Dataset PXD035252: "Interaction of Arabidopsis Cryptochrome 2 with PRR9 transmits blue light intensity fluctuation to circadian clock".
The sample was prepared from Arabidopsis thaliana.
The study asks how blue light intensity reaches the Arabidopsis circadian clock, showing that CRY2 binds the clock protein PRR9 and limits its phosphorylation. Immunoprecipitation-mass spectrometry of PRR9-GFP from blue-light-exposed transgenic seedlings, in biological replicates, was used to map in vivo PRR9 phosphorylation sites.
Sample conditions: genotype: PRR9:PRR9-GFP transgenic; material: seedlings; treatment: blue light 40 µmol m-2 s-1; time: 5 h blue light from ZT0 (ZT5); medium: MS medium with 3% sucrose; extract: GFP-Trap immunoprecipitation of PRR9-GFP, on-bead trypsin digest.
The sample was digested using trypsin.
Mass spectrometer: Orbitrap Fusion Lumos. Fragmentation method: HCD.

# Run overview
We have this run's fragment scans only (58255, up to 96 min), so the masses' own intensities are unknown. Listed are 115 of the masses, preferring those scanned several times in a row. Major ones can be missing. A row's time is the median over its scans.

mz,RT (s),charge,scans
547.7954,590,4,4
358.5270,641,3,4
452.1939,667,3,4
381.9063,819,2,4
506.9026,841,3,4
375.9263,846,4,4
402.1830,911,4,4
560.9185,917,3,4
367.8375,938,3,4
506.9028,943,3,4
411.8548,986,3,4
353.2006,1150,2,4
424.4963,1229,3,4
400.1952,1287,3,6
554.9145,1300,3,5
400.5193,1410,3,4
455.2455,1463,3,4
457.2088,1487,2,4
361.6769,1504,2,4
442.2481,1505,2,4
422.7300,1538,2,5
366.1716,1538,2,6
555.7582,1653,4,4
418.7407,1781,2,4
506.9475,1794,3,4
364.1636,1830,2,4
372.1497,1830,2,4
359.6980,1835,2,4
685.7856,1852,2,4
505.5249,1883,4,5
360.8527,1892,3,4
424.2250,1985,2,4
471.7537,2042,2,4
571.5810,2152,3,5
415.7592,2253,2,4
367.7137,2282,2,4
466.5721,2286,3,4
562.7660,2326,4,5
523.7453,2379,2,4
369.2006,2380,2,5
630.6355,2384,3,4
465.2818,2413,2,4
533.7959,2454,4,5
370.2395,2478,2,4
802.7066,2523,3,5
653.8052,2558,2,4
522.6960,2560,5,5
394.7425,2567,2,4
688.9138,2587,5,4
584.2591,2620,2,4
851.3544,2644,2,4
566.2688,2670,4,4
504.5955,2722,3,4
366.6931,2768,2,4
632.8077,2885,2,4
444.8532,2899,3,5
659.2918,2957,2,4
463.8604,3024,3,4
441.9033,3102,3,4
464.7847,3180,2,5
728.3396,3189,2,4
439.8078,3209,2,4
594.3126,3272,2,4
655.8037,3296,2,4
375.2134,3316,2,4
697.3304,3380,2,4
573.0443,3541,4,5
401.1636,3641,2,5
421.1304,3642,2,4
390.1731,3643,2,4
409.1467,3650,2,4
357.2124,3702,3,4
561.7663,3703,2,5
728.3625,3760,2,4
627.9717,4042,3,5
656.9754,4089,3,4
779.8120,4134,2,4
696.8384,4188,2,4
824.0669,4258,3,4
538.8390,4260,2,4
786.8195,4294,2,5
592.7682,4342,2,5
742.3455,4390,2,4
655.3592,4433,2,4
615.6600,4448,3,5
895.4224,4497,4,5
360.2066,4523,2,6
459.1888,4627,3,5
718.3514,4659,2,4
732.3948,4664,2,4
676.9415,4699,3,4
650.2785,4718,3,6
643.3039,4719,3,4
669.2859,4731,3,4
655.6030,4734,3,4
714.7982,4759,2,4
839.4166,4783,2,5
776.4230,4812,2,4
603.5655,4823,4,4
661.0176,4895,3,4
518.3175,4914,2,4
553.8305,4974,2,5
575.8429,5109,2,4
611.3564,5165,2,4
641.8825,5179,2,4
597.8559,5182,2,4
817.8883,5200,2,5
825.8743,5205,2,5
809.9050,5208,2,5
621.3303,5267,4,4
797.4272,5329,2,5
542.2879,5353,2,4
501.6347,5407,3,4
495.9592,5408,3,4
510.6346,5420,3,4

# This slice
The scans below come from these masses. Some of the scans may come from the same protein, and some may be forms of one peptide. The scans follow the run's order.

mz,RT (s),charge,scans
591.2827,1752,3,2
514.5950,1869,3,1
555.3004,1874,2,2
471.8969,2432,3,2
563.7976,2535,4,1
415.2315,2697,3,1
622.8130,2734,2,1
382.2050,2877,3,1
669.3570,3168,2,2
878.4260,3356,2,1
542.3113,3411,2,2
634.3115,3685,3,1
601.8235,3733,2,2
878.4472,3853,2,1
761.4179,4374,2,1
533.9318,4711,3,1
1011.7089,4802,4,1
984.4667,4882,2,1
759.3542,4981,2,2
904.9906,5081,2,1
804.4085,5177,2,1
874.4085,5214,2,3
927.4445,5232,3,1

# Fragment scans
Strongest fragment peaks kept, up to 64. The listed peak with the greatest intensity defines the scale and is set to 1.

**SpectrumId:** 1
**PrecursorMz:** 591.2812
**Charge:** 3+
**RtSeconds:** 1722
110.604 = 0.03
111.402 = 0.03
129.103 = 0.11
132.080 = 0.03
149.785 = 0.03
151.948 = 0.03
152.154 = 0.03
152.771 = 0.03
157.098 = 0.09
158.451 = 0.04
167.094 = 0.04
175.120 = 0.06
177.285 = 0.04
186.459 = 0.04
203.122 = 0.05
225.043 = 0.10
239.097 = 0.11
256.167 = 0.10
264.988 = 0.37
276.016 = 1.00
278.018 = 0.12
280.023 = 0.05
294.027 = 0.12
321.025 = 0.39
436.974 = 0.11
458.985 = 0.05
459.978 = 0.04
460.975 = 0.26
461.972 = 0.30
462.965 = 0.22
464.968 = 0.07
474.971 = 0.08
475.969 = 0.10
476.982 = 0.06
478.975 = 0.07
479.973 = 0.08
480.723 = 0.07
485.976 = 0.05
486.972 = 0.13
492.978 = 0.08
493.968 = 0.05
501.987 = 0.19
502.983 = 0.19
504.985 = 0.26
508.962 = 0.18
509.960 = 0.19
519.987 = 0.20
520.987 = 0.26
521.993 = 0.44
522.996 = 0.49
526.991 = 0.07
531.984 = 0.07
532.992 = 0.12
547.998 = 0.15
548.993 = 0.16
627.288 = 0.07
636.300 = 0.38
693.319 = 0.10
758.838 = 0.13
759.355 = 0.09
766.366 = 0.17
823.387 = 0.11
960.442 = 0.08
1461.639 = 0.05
Peak identities: 175.120 = y1 +R, 766.366 = y8, 960.442 = y9 +H(cam), 480.723 = y9^2, 636.300 = y12^2 +PVD, 693.319 = y13^2 +N, 758.838 = y14^2 +M, 157.098 = b2 +GV, 256.167 = b3 +V, 627.288 = y12-H2O^2, 129.103 = a2
Hits: {"GVVMNPVDH(cam)PHGGGEGR": 0.25, "GVVMNPVDHPH(cam)GGGEGR": 0.10, "something unlisted": 0.65}
From: Large ribosomal subunit protein uL2cz/uL2cy (rpl2-A, P56791), if the peptide is right

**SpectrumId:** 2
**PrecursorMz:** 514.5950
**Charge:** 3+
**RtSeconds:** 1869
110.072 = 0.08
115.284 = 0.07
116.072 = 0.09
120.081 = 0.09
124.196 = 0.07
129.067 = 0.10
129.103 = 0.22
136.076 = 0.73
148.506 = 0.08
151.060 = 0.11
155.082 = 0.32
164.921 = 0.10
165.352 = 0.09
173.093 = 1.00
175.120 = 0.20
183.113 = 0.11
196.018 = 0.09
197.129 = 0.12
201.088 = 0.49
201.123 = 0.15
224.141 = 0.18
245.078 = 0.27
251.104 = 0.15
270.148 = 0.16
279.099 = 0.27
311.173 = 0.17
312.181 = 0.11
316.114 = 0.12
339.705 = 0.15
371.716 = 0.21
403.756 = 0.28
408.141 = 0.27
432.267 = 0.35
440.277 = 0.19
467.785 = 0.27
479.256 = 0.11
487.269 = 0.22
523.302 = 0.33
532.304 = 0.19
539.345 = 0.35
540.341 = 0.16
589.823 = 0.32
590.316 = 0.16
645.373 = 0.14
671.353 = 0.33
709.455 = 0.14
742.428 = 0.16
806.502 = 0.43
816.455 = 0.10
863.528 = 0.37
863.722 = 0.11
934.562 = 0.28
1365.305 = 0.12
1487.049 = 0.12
Peak identities: 440.277 = y3 +HRK, 539.345 = y4 +V, 709.455 = y6 +GI, 806.502 = y7 +P, 403.756 = y7^2, 863.528 = y8 +G, 432.267 = y8^2, 934.562 = y9 +A, 467.785 = y9^2, 532.304 = y10^2 +E, 589.823 = y11^2 +D, 671.353 = y12^2 +Y, 201.088 = b2 +AE, 129.103 = y1-H2O, 523.302 = y10-H2O^2, 173.093 = a2, 129.067 = internal AG, 155.082 = internal GP, 245.078 = internal DE, 251.104 = internal YD-CO, 279.099 = internal YD, 316.114 = internal DEA, 408.141 = internal EYD, 110.072 = Imm-H, 136.076 = Imm-Y
Hits: {"AEYDEAGPGIVHRK": 0.99}
From: Actin-8 (ACT8, Q96293) (or a close relative)

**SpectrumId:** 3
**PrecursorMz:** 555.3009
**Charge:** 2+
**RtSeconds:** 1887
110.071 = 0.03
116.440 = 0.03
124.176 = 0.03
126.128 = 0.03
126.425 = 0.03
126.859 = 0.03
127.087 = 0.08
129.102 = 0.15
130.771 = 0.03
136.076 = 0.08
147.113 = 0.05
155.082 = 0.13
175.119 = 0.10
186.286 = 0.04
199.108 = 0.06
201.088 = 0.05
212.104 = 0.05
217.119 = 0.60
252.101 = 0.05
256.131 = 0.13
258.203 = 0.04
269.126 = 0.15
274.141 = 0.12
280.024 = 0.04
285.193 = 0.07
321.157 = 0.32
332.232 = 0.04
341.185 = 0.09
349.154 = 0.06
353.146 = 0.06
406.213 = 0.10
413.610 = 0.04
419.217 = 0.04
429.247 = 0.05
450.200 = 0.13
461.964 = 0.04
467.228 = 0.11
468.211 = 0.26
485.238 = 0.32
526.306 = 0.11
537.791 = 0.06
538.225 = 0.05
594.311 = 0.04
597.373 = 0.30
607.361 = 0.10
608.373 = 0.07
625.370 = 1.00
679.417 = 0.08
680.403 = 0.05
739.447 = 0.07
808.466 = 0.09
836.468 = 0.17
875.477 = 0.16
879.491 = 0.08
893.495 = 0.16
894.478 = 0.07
Peak identities: 217.119 = y2 +PT, 274.141 = y3 +G, 485.238 = y5 +PN, 285.193 = b3 +KGV, 429.247 = b5 +SG, 526.306 = b6 +P, 625.370 = b7 +V, 836.468 = b9 +PN, 893.495 = b10 +G, 199.108 = y2-H2O, 256.131 = y3-H2O, 467.228 = y5-H2O, 468.211 = y5-NH3, 607.361 = b7-H2O, 875.477 = b10-H2O, 597.373 = a7, 127.087 = internal GP-CO, 155.082 = internal GP, 212.104 = internal PN, 269.126 = internal PNG, 341.185 = internal VSGP
Hits: {"KGVSGPVPNGPT": 0.99}
From: At4g22010 (SKS4, O65449)

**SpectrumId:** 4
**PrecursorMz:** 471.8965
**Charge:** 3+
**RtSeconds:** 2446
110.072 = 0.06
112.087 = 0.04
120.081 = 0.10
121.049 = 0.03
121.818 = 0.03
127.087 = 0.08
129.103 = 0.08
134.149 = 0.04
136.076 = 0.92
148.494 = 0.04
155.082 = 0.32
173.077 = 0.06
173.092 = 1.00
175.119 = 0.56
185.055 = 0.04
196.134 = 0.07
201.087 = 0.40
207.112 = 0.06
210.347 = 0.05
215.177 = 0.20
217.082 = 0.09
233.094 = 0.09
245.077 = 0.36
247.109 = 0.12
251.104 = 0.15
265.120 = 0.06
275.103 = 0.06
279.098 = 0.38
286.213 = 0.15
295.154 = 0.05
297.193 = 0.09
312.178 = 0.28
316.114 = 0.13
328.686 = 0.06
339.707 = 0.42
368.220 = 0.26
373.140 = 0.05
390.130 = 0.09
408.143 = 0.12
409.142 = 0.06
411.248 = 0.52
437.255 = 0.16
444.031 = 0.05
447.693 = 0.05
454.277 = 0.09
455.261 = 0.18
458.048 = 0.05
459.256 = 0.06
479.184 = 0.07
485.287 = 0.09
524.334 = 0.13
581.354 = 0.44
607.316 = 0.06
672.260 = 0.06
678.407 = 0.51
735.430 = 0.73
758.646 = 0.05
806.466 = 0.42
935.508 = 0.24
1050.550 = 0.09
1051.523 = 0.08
Compared with scan 2, the neutral mass is about 128.10 Da lighter. The peaks in common include scan 2's b2. Shifted by that mass, divided by the ion's charge: scan 2's y3 to 312.178 (y2 here), y4 to 411.248 (y3 here), y6 to 581.354 (y5 here), y7 to 678.407 (y6 here), y7^2 to 339.707 (y6^2 here).
Peak identities: 175.119 = y1 +R, 312.178 = y2 +H, 411.248 = y3 +V, 524.334 = y4 +I, 581.354 = y5 +G, 678.407 = y6 +P, 339.707 = y6^2, 735.430 = y7 +G, 368.220 = y7^2, 806.466 = y8 +A, 935.508 = y9 +E, 201.087 = b2 +AE, 479.184 = b4 +YD, 295.154 = y2-NH3, 459.256 = y9-H2O^2, 173.092 = a2, 127.087 = internal GP-CO, 155.082 = internal GP, 217.082 = internal DE-CO, 245.077 = internal DE, 251.104 = internal YD-CO, 279.098 = internal YD, 316.114 = internal DEA, 373.140 = internal DEAG, 390.130 = internal EYD-H2O, 408.143 = internal EYD, 110.072 = Imm-H, 112.087 = Imm-R-NH3, 136.076 = Imm-Y
Hits: {"AEYDEAGPGIVHR": 0.99}
From: Actin-8 (ACT8, Q96293) (or a close relative)

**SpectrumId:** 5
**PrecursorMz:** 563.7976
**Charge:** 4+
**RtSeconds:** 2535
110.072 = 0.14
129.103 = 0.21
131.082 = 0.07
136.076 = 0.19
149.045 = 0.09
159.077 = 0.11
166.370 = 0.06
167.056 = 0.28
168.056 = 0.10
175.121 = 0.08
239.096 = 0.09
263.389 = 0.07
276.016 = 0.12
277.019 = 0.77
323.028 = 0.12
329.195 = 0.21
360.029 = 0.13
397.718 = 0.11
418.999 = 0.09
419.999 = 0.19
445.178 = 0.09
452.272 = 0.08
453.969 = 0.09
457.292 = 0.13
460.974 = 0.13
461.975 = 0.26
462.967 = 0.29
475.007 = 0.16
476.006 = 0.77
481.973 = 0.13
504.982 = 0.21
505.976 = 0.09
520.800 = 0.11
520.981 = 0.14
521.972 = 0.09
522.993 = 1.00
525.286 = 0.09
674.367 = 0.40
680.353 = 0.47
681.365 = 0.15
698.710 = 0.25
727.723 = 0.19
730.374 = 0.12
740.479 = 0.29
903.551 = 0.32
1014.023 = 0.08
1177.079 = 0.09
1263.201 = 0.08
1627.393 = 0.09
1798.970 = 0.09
Peak identities: 175.121 = y1 +R, 329.195 = y3 +PG, 457.292 = y4 +K, 740.479 = y7 +GLI, 903.551 = y8 +Y, 452.272 = y8^2, 520.800 = y9^2 +H, 674.367 = y12^2 +GSY, 698.710 = y19^3, 727.723 = y20^3 +S, 159.077 = b2 +AS, 680.353 = b7, 131.082 = a2, 110.072 = Imm-H, 136.076 = Imm-Y
Hits: {"ASGPRPNPQGSYHYGLIKPGR": 0.99}
From: At4g22010 (SKS4, O65449)

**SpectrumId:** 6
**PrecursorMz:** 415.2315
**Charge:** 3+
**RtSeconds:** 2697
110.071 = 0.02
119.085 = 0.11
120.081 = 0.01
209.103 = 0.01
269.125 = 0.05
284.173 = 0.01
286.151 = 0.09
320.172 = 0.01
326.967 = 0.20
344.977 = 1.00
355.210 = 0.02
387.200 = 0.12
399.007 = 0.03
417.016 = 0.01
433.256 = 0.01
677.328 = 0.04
Peak identities: 284.173 = y2 +HK, 355.210 = y3 +A, 320.172 = b2 +RY, 433.256 = b3 +L, 677.328 = b5 +ED, 110.071 = Imm-H
Hits: {"RYLEDVIAHK": 0.90}
From: Large ribosomal subunit protein uL22z (RPL17A, Q93VI3) (or a close relative)

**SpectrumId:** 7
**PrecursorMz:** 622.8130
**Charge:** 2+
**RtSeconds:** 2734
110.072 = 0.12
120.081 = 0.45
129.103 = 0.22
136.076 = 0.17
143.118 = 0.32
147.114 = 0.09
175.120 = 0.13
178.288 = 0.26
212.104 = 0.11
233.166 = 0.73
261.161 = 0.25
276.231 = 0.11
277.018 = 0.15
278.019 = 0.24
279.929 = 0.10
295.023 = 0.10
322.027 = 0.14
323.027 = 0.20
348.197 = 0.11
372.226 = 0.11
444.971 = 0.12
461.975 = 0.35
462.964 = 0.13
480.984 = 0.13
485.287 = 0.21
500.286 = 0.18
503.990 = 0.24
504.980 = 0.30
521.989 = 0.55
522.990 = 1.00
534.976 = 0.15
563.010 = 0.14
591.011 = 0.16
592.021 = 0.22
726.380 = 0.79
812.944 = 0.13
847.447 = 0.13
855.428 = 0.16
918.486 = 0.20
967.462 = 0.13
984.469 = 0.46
Peak identities: 147.114 = y1 +K, 372.226 = y4 +AGP, 500.286 = y5 +Q, 726.380 = y7 +PE, 855.428 = y8 +E, 984.469 = y9 +E, 261.161 = b2 +LF, 129.103 = y1-H2O, 233.166 = a2, 120.081 = Imm-F
Hits: {"LFEEPEQAGPK": 0.99}
From: Serine/threonine protein phosphatase 2A 55 kDa regulatory subunit B alpha isoform (PP2AB1, Q38821)

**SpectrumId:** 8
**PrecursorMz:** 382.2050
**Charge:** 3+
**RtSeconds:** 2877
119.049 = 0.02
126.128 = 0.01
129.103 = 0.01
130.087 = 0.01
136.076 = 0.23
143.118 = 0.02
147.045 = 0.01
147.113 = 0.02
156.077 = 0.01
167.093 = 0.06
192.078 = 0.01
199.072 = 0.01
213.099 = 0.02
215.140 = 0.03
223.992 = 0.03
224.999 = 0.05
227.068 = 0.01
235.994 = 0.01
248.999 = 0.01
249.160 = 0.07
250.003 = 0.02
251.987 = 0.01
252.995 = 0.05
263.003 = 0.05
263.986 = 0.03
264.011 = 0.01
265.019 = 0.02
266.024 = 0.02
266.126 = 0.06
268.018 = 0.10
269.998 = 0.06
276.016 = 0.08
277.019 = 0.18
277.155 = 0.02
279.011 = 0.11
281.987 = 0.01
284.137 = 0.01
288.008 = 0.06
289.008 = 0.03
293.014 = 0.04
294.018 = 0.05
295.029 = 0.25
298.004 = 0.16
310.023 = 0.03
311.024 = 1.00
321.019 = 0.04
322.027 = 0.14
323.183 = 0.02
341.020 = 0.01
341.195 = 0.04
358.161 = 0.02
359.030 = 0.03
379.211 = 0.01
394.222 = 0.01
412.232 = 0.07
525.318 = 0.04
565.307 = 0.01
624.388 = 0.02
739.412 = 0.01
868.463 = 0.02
Peak identities: 147.113 = y1 +K, 341.195 = y2 +H(cam), 412.232 = y3 +A, 525.318 = y4 +I, 624.388 = y5 +V, 739.412 = y6 +D, 868.463 = y7 +E, 277.155 = b2 +YL, 129.103 = y1-H2O, 130.087 = y1-NH3, 323.183 = y2-H2O, 394.222 = y3-H2O, 249.160 = a2, 136.076 = Imm-Y
Hits: {"YLEDVIAH(cam)K": 0.75, "something unlisted": 0.25}
From: Large ribosomal subunit protein uL22z (RPL17A, Q93VI3) (or a close relative), if the peptide is right

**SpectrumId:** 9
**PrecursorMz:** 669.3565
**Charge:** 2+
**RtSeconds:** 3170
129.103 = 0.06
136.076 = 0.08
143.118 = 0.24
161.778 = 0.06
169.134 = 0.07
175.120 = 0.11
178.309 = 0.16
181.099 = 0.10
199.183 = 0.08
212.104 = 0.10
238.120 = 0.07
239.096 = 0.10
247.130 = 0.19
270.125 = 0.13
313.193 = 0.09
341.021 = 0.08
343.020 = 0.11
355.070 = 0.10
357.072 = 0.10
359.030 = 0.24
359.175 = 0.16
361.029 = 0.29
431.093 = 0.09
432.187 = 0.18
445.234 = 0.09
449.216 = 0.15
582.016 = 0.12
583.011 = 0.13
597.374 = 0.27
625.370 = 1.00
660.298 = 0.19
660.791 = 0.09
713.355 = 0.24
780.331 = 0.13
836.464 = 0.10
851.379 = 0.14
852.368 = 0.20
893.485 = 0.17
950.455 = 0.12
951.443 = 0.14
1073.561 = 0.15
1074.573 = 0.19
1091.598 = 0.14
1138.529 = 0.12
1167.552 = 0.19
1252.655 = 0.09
Against scan 3, this peptide measures about 228.11 Da heavier. Shared peaks include that scan's b7, b9 and b10. Shifted by that mass: that scan's y2 to 445.234 (y4 here), y5 to 713.355 (y7 here).
Peak identities: 247.130 = y2 +LD, 445.234 = y4 +PT, 713.355 = y7 +PNG, 625.370 = b7, 313.193 = b7^2, 836.464 = b9 +PN, 893.485 = b10 +G, 1091.598 = b12 +PT, 1073.561 = b12-H2O, 1074.573 = b12-NH3, 597.374 = a7
Hits: {"KGVSGPVPNGPTLD": 0.70, "something unlisted": 0.30}
From: At4g22010 (SKS4, O65449), if the peptide is right

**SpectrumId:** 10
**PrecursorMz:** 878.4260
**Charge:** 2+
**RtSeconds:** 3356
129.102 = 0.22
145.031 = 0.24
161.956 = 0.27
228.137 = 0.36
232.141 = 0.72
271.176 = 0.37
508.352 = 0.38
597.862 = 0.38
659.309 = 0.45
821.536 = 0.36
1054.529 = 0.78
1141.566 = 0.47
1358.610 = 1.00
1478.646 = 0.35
Peak identities: 232.141 = y2 +GR, 659.309 = y7, 1054.529 = y11, 1141.566 = y12 +S, 1358.610 = y14 +GC(cam), 228.137 = b3 +GIG
Hits: {"GIGAVGC(cam)SPNALAGSPDGR": 0.90}
From: GDSL esterase/lipase At1g29670 (At1g29670, Q9C7N4)

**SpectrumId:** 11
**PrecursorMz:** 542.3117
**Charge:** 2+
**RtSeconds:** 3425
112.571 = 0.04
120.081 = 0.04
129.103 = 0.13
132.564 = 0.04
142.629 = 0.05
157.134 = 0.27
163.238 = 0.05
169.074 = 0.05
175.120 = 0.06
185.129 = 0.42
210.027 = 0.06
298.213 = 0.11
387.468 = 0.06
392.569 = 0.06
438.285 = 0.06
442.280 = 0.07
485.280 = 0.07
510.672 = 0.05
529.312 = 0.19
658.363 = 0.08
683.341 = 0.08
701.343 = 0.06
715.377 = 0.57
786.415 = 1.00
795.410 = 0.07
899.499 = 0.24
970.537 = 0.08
Peak identities: 175.120 = y1 +R, 442.280 = y4 +GPL, 529.312 = y5 +S, 715.377 = y7 +GE, 786.415 = y8 +A, 899.499 = y9 +I, 970.537 = y10 +A, 185.129 = b2 +LA, 298.213 = b3 +I, 157.134 = a2
Hits: {"LAIAGESGPLR": 0.99}
From: Expansin-B3 (EXPB3, Q9M0I2)

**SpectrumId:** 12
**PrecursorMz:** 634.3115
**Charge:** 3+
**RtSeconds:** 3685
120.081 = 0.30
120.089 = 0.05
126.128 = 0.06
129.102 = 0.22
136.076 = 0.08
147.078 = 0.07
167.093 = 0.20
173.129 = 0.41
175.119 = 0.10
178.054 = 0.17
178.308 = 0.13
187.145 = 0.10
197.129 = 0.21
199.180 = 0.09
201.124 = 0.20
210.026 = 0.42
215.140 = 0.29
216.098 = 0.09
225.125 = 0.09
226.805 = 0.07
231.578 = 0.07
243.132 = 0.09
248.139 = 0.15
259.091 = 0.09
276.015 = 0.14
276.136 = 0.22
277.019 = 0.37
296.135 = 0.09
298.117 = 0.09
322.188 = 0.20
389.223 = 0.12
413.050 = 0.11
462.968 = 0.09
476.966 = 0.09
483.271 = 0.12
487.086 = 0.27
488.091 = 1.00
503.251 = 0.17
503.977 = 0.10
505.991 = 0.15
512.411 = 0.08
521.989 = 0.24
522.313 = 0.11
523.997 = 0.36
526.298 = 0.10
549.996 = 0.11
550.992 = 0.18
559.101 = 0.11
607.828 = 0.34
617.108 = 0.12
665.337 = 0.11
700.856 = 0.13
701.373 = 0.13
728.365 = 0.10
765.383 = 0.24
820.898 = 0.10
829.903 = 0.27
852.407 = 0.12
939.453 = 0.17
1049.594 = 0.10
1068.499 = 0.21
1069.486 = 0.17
Peak identities: 175.119 = y1 +R, 322.188 = y2 +F, 526.298 = y8^2, 607.828 = y9^2 +Y, 665.337 = y10^2 +D, 700.856 = y11^2 +A, 765.383 = y12^2 +E, 829.903 = y13^2 +E, 243.132 = b2 +EL, 820.898 = y13-H2O^2, 225.125 = b2-H2O, 215.140 = a2, 120.081 = Imm-F, 136.076 = Imm-Y
Hits: {"ELEEADYPLRHPEFR": 0.99}
From: Serine/threonine protein phosphatase 2A 55 kDa regulatory subunit B alpha isoform (PP2AB1, Q38821)

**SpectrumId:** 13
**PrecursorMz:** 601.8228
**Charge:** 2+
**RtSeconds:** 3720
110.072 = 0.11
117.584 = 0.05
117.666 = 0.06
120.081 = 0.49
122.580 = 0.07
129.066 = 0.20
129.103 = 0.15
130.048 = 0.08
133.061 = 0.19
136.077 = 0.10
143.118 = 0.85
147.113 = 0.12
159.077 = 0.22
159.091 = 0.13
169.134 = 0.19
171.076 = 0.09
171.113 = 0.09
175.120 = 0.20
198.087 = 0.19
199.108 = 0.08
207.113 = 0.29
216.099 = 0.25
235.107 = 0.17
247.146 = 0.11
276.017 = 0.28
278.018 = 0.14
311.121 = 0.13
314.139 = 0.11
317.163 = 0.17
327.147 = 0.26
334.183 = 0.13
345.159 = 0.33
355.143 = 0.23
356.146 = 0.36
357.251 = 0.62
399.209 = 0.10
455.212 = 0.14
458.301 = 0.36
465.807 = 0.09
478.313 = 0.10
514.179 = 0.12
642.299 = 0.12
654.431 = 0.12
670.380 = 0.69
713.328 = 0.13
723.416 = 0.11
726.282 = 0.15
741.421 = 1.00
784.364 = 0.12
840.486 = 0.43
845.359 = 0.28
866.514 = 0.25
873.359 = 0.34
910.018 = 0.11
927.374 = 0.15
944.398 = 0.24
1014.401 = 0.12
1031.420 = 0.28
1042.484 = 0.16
Peak identities: 147.113 = y1 +K, 357.251 = y3 +PL, 458.301 = y4 +T, 670.380 = y6 +PD, 741.421 = y7 +A, 840.486 = y8 +V, 129.066 = b2 +GA, 216.099 = b3 +S, 129.103 = y1-H2O, 723.416 = y7-H2O, 198.087 = b3-H2O, 345.159 = b4-H2O, 314.139 = internal PDT, 120.081 = Imm-F
Hits: {"GASFVAPDTPLK": 0.99}
From: At4g22010 (SKS4, O65449)

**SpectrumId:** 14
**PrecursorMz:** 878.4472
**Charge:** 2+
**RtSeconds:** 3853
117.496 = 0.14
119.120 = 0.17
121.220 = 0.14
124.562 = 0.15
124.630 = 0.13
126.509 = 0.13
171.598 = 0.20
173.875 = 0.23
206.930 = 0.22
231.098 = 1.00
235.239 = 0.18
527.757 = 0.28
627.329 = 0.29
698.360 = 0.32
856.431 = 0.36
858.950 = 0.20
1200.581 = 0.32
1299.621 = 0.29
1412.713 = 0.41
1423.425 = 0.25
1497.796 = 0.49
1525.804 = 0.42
Peak identities: 231.098 = y2 +PD, 627.329 = b5, 698.360 = b6 +A, 856.431 = b8 +SA, 1200.581 = b11 +SEQ, 1299.621 = b12 +V, 1412.713 = b13 +I, 1525.804 = b14 +I, 527.757 = b10-H2O^2
Hits: {"RQNEVASASEQVIIPD": 0.90}
From: AP-3 complex subunit delta (DELTA-ADR, Q9C744)

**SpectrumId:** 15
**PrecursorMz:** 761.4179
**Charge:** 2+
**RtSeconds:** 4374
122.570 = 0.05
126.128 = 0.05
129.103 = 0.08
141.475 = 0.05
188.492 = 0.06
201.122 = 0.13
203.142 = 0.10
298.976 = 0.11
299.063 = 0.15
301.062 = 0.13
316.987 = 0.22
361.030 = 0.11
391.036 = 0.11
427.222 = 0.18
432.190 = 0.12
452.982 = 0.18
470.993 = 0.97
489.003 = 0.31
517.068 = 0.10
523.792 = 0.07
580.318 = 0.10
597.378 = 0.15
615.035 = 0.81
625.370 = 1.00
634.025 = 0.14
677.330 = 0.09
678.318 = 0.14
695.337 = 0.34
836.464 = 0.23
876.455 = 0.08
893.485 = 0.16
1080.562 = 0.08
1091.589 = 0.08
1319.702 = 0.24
Compared with scan 3, the neutral mass is about 412.23 Da heavier. Shared peaks include that scan's b7, b9 and b10.
Peak identities: 203.142 = y2 +IA, 625.370 = b7, 836.464 = b9 +PN, 893.485 = b10 +G, 1091.589 = b12 +PT, 1319.702 = b14 +LD, 876.455 = b10-NH3, 597.378 = a7, 427.222 = internal PTLD
Hits: {"KGVSGPVPNGPTLDIA": 0.90}
From: At4g22010 (SKS4, O65449)

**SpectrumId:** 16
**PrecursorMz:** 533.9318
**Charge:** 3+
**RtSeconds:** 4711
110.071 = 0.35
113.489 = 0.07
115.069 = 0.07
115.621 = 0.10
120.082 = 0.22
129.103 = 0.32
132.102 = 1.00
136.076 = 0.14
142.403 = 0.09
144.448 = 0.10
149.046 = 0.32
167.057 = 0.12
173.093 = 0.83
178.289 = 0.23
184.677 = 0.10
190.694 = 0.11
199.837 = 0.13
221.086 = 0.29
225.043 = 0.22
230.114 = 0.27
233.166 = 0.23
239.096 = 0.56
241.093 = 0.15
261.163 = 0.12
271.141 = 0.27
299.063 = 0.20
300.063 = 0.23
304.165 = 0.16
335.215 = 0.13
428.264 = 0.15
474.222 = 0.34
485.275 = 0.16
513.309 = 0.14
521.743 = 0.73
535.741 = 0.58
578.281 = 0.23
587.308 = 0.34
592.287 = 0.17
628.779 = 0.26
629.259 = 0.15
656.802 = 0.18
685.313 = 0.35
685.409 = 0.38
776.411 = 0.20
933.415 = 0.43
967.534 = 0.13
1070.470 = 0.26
Peak identities: 132.102 = y1 +L, 261.163 = b2 +IF, 933.415 = b7, 1070.470 = b8 +H, 535.741 = b8^2, 592.287 = b9^2 +L, 656.802 = b10^2 +E, 685.313 = b11^2 +G, 233.166 = a2, 110.071 = Imm-H, 120.082 = Imm-F, 136.076 = Imm-Y
Hits: {"IFQHEYDHLEGVL": 0.99}
From: Peptide deformylase 1B, chloroplastic/mitochondrial (PDF1B, Q9FUZ2)

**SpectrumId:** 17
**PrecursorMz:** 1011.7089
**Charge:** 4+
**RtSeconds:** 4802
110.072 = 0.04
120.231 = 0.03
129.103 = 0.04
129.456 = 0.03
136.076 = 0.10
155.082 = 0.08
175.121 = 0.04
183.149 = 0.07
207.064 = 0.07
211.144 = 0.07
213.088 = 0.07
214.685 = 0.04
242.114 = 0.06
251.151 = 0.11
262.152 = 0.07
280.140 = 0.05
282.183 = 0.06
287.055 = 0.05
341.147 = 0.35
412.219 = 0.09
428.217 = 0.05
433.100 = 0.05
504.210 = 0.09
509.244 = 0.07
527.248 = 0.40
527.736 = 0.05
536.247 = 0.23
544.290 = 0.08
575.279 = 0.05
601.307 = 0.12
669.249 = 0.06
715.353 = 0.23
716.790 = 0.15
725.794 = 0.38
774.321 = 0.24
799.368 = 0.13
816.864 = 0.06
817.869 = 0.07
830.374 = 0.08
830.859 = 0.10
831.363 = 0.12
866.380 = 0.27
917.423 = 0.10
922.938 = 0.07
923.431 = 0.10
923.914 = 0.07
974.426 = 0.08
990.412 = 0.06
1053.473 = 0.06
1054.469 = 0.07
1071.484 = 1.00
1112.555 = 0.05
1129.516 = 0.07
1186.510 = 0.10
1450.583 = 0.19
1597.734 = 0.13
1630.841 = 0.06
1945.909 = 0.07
Peak identities: 175.121 = y1 +R, 262.152 = y2 +S, 544.290 = y5 +PGQ, 601.307 = y6 +G, 715.353 = y7 +N, 830.374 = y8 +D, 917.423 = y9 +S, 974.426 = y10 +G, 1071.484 = y11 +P, 536.247 = y11^2, 1186.510 = y12 +D, 1597.734 = y17, 799.368 = y17^2, 251.151 = b2 +IH, 1450.583 = b12, 725.794 = b12^2, 774.321 = b13^2 +P, 830.859 = b14^2 +L, 866.380 = b15^2 +A, 922.938 = b16^2 +I, 1053.473 = y11-H2O, 1054.469 = y11-NH3, 527.248 = y11-H2O^2, 527.736 = y11-NH3^2, 716.790 = b12-H2O^2, 155.082 = internal PG, 183.149 = internal PL-CO, 211.144 = internal PL, 213.088 = internal PD, 242.114 = internal PGS, 282.183 = internal PLA, 341.147 = internal PDQ, 412.219 = internal PGSGL, 504.210 = internal PDQY, 110.072 = Imm-H, 136.076 = Imm-Y, 831.363 = b14^2 M+1
Hits: {"IHEDTDHEEETNPLAIVPDQYPGSGLDPGSDNGPGQSR": 0.90}
From: Remorin 4.2 (REM4.2, P93758)

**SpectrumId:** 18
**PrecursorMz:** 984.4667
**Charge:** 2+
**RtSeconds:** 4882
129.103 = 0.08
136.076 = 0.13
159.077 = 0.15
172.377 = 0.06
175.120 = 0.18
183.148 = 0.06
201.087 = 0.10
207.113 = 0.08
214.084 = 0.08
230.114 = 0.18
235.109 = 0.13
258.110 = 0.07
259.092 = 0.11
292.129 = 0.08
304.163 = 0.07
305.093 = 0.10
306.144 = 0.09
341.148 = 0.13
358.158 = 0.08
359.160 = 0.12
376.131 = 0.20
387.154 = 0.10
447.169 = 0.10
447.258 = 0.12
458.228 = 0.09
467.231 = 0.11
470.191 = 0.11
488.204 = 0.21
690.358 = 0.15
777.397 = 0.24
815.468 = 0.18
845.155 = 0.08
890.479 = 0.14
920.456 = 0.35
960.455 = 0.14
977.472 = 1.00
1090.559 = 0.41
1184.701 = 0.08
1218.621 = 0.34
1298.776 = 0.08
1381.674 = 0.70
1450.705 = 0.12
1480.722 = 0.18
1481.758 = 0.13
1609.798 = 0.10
Peak identities: 175.120 = y1 +R, 304.163 = y2 +E, 467.231 = y3 +Y, 920.456 = y7, 977.472 = y8 +G, 1090.559 = y9 +L, 1218.621 = y10 +Q, 1381.674 = y11 +Y, 1609.798 = y13 +EV, 159.077 = b2 +TG, 230.114 = b3 +A, 359.160 = b4 +E, 488.204 = b5 +E, 960.455 = y8-NH3, 341.148 = b4-H2O, 470.191 = b5-H2O, 201.087 = internal AE, 258.110 = internal GAE, 259.092 = internal EE, 292.129 = internal YQ, 387.154 = internal GAEE, 136.076 = Imm-Y
Hits: {"TGAEEVYQLGPLNEYER": 0.99}
From: Malate dehydrogenase 2, peroxisomal (PMDH2, Q9ZP05)

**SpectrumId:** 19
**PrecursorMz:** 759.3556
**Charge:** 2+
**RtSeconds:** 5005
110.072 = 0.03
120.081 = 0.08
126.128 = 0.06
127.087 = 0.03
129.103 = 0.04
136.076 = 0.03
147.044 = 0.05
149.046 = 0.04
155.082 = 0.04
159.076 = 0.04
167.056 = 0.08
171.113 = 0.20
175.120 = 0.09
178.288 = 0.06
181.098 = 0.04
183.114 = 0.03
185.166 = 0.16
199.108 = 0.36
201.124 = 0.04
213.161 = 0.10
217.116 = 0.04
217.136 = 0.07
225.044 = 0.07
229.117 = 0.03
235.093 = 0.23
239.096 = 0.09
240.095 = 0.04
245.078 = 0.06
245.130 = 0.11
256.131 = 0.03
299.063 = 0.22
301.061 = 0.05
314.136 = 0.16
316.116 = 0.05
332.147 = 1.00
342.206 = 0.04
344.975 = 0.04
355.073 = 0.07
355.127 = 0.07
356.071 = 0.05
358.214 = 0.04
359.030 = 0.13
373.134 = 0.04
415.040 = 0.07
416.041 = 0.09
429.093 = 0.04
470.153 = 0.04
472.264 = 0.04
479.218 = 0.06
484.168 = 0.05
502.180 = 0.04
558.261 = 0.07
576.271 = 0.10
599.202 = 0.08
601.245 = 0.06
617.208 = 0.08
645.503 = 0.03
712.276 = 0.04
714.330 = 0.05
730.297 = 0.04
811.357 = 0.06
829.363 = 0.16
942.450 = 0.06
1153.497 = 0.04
Peak identities: 235.093 = y2 +TD, 332.147 = y3 +P, 479.218 = y4 +F, 576.271 = y5 +P, 213.161 = b2 +IV, 342.206 = b3 +E, 714.330 = b7, 829.363 = b8 +D, 942.450 = b9 +L, 314.136 = y3-H2O, 558.261 = y5-H2O, 811.357 = b8-H2O, 185.166 = a2, 171.113 = internal PT-CO, 181.098 = internal PT-H2O, 199.108 = internal PT, 217.136 = internal PF-CO, 245.078 = internal ED, 245.130 = internal PF, 316.116 = internal DAE, 358.214 = internal LPF, 120.081 = Imm-F
Hits: {"IVEGDAEDLPFPTD": 0.99}
From: 2-methyl-6-phytyl-1,4-hydroquinone methyltransferase, chloroplastic (VTE3, Q9LY74)

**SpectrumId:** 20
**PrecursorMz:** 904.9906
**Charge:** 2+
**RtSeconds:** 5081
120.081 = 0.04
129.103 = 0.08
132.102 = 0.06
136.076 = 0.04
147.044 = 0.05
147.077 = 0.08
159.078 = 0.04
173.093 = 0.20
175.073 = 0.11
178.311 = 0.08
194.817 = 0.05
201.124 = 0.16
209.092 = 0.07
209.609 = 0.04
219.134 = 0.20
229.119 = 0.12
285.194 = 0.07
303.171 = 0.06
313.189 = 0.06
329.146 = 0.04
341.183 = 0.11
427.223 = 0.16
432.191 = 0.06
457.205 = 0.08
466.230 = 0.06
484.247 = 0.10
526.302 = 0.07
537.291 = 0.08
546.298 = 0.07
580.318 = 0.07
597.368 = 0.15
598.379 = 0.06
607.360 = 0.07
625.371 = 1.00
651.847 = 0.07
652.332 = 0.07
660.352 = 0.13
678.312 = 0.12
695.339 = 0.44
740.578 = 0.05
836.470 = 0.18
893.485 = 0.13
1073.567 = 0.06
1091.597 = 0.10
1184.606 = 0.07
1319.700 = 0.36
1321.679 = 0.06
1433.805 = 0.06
Compared with scan 15, the neutral mass is about 287.15 Da heavier. Shared peaks include scan 15's b7, b9, b10, b12 and b14.
Peak identities: 132.102 = y1 +L, 219.134 = y2 +S, 1184.606 = y12, 285.194 = b3 +KGV, 526.302 = b6 +SGP, 625.371 = b7 +V, 836.470 = b9 +PN, 893.485 = b10 +G, 1091.597 = b12 +PT, 546.298 = b12^2, 1319.700 = b14 +LD, 660.352 = b14^2, 201.124 = y2-H2O, 607.360 = b7-H2O, 1073.567 = b12-H2O, 537.291 = b12-H2O^2, 651.847 = b14-NH3^2, 147.077 = internal SS-CO, 159.078 = internal AS, 175.073 = internal SS, 229.119 = internal LD, 341.183 = internal VSGP, 427.223 = internal PTLD
Hits: {"KGVSGPVPNGPTLDIASSL": 0.99}
From: At4g22010 (SKS4, O65449)

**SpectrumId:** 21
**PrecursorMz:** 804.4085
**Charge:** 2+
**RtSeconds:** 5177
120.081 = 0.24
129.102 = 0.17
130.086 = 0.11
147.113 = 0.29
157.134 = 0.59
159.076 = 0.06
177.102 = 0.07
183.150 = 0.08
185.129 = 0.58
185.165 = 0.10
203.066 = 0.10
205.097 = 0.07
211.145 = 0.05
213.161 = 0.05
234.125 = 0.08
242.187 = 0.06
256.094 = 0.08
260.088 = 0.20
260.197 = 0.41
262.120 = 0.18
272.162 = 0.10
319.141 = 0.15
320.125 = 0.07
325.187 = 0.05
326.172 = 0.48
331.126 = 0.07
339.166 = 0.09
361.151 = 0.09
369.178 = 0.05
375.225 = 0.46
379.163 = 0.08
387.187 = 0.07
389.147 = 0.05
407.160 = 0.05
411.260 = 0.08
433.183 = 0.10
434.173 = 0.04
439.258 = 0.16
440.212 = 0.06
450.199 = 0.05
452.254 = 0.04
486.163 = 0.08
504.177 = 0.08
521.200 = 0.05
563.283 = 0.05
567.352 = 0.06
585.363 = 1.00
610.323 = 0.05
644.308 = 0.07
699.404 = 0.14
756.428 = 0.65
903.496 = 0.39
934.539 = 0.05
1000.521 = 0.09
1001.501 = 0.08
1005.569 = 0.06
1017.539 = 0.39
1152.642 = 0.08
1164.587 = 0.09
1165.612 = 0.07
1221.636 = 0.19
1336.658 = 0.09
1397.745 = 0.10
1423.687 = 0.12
Peak identities: 147.113 = y1 +K, 260.197 = y2 +L, 375.225 = y3 +D, 585.363 = y5 +PI, 699.404 = y6 +N, 756.428 = y7 +G, 903.496 = y8 +F, 452.254 = y8^2, 1017.539 = y9 +N, 1221.636 = y11 +GF, 1336.658 = y12 +D, 1423.687 = y13 +S, 185.129 = b2 +LA, 272.162 = b3 +S, 387.187 = b4 +D, 129.102 = y1-H2O, 130.086 = y1-NH3, 242.187 = y2-H2O, 567.352 = y5-H2O, 1000.521 = y9-NH3, 369.178 = b4-H2O, 157.134 = a2, 159.076 = internal AS, 177.102 = internal GF-CO, 183.150 = internal PI-CO, 203.066 = internal SD, 205.097 = internal GF, 211.145 = internal PI, 234.125 = internal FN-CO, 260.088 = internal SDG, 262.120 = internal FN, 319.141 = internal GFN, 320.125 = internal DGF, 325.187 = internal NPI, 326.172 = internal PID, 331.126 = internal ASDG, 407.160 = internal SDGF, 433.183 = internal NFGN, 439.258 = internal PIDL, 440.212 = internal NPID, 120.081 = Imm-F
Hits: {"LASDGFNFGNPIDLK": 0.99}
From: Protein BASIC PENTACYSTEINE2 (BPC2, Q9LDE2)

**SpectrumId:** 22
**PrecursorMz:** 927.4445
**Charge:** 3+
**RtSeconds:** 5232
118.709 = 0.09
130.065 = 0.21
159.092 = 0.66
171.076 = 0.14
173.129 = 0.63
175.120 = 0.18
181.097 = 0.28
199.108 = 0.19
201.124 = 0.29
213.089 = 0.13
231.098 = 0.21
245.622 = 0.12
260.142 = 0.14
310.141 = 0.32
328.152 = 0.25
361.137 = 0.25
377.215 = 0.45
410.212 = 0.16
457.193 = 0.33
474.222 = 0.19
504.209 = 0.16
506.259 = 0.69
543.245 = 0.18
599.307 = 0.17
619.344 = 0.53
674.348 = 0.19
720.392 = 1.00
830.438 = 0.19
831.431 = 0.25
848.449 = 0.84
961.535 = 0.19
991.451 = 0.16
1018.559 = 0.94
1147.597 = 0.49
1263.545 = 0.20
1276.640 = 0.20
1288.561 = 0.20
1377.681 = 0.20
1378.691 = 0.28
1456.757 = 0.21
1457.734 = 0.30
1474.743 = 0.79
Peak identities: 175.120 = y1 +R, 377.215 = y3 +TT, 506.259 = y4 +E, 619.344 = y5 +I, 720.392 = y6 +T, 848.449 = y7 +Q, 961.535 = y8 +L, 1018.559 = y9 +G, 1147.597 = y10 +E, 1276.640 = y11 +E, 1377.681 = y12 +T, 1474.743 = y13 +P, 201.124 = b2 +SI, 991.451 = b10, 830.438 = y7-H2O, 831.431 = y7-NH3, 543.245 = b6-H2O, 1288.561 = b12-H2O, 173.129 = a2, 181.097 = internal PT-H2O, 199.108 = internal PT, 213.089 = internal TE-H2O, 231.098 = internal TE, 310.141 = internal EPT-H2O, 328.152 = internal EPT, 361.137 = internal GSTD, 457.193 = internal EPTE, 504.209 = internal TDTW, 159.092 = Imm-W, 1378.691 = y12 M+1
Hits: {"SIGSTDITDTWEPTEEGLQTIETTR": 0.99}
From: hypothetical protein (AT9943_LOCUS1748, A0A7G2DUN1)

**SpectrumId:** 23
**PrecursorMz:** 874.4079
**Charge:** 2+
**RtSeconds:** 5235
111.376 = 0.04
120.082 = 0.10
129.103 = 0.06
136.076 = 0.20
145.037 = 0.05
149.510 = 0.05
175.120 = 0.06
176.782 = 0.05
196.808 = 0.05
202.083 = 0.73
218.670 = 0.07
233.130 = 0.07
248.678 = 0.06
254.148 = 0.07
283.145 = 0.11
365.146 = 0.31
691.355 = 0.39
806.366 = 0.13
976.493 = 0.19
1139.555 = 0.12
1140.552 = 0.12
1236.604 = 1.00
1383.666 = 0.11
Peak identities: 175.120 = y1 +R, 691.355 = y7, 976.493 = y10 +GID, 1139.555 = y11 +Y, 1236.604 = y12 +P, 1383.666 = y13 +F, 202.083 = b2 +SN, 365.146 = b3 +Y, 120.082 = Imm-F, 136.076 = Imm-Y, 1140.552 = y11 M+1
Hits: {"SNYFPYGIDFGGPTGR": 0.99}
From: GDSL esterase/lipase At1g29670 (At1g29670, Q9C7N4)

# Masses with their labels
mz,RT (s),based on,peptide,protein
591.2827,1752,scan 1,GVVMNPVDH(cam)PHGGGEGR (only a guess),"rpl2-A, if the peptide is right"
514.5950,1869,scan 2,AEYDEAGPGIVHRK,ACT8 (or a close relative)
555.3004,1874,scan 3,KGVSGPVPNGPT,SKS4
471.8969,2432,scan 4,AEYDEAGPGIVHR,ACT8 (or a close relative)
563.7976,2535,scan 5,ASGPRPNPQGSYHYGLIKPGR,SKS4
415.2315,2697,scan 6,RYLEDVIAHK,RPL17A (or a close relative)
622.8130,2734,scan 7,LFEEPEQAGPK,PP2AB1
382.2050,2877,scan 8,YLEDVIAH(cam)K (uncertain),"RPL17A (or a close relative), if the peptide is right"
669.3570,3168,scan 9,KGVSGPVPNGPTLD (uncertain),"SKS4, if the peptide is right"
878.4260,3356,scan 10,GIGAVGC(cam)SPNALAGSPDGR,At1g29670
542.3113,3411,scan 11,LAIAGESGPLR,EXPB3
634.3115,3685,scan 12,ELEEADYPLRHPEFR,PP2AB1
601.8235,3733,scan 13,GASFVAPDTPLK,SKS4
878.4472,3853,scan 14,RQNEVASASEQVIIPD,DELTA-ADR
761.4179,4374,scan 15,KGVSGPVPNGPTLDIA,SKS4
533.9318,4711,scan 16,IFQHEYDHLEGVL,PDF1B
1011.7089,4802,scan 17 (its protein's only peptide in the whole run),IHEDTDHEEETNPLAIVPDQYPGSGLDPGSDNGPGQSR,REM4.2 (rests on one peptide)
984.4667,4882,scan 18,TGAEEVYQLGPLNEYER,PMDH2
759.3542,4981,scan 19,IVEGDAEDLPFPTD,VTE3
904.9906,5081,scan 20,KGVSGPVPNGPTLDIASSL,SKS4
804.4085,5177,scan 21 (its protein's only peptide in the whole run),LASDGFNFGNPIDLK,BPC2 (rests on one peptide)
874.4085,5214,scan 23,SNYFPYGIDFGGPTGR,At1g29670
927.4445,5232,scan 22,SIGSTDITDTWEPTEEGLQTIETTR,hypothetical protein (A0A7G2DUN1)

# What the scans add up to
- Scans 2 and 4: 2 peptides of Actin-8 (ACT8, Q96293). These scans cover residues 362-375 of its 377 residues. Each could also come from a close relative.
- Scans 3, 5, 13, 15 and 20: 5 peptides of At4g22010 (SKS4, O65449). These scans cover residues 297-315, 327-347 and 368-379 of its 541 residues. Scan 9 may belong here too.
- Scans 7 and 12: 2 peptides of Serine/threonine protein phosphatase 2A 55 kDa regulatory subunit B alpha isoform (PP2AB1, Q38821). These scans cover residues 79-93 and 325-335 of its 513 residues.
- Scans 10 and 23: 2 peptides of GDSL esterase/lipase At1g29670 (At1g29670, Q9C7N4). These scans cover residues 55-70 and 219-237 of its 363 residues.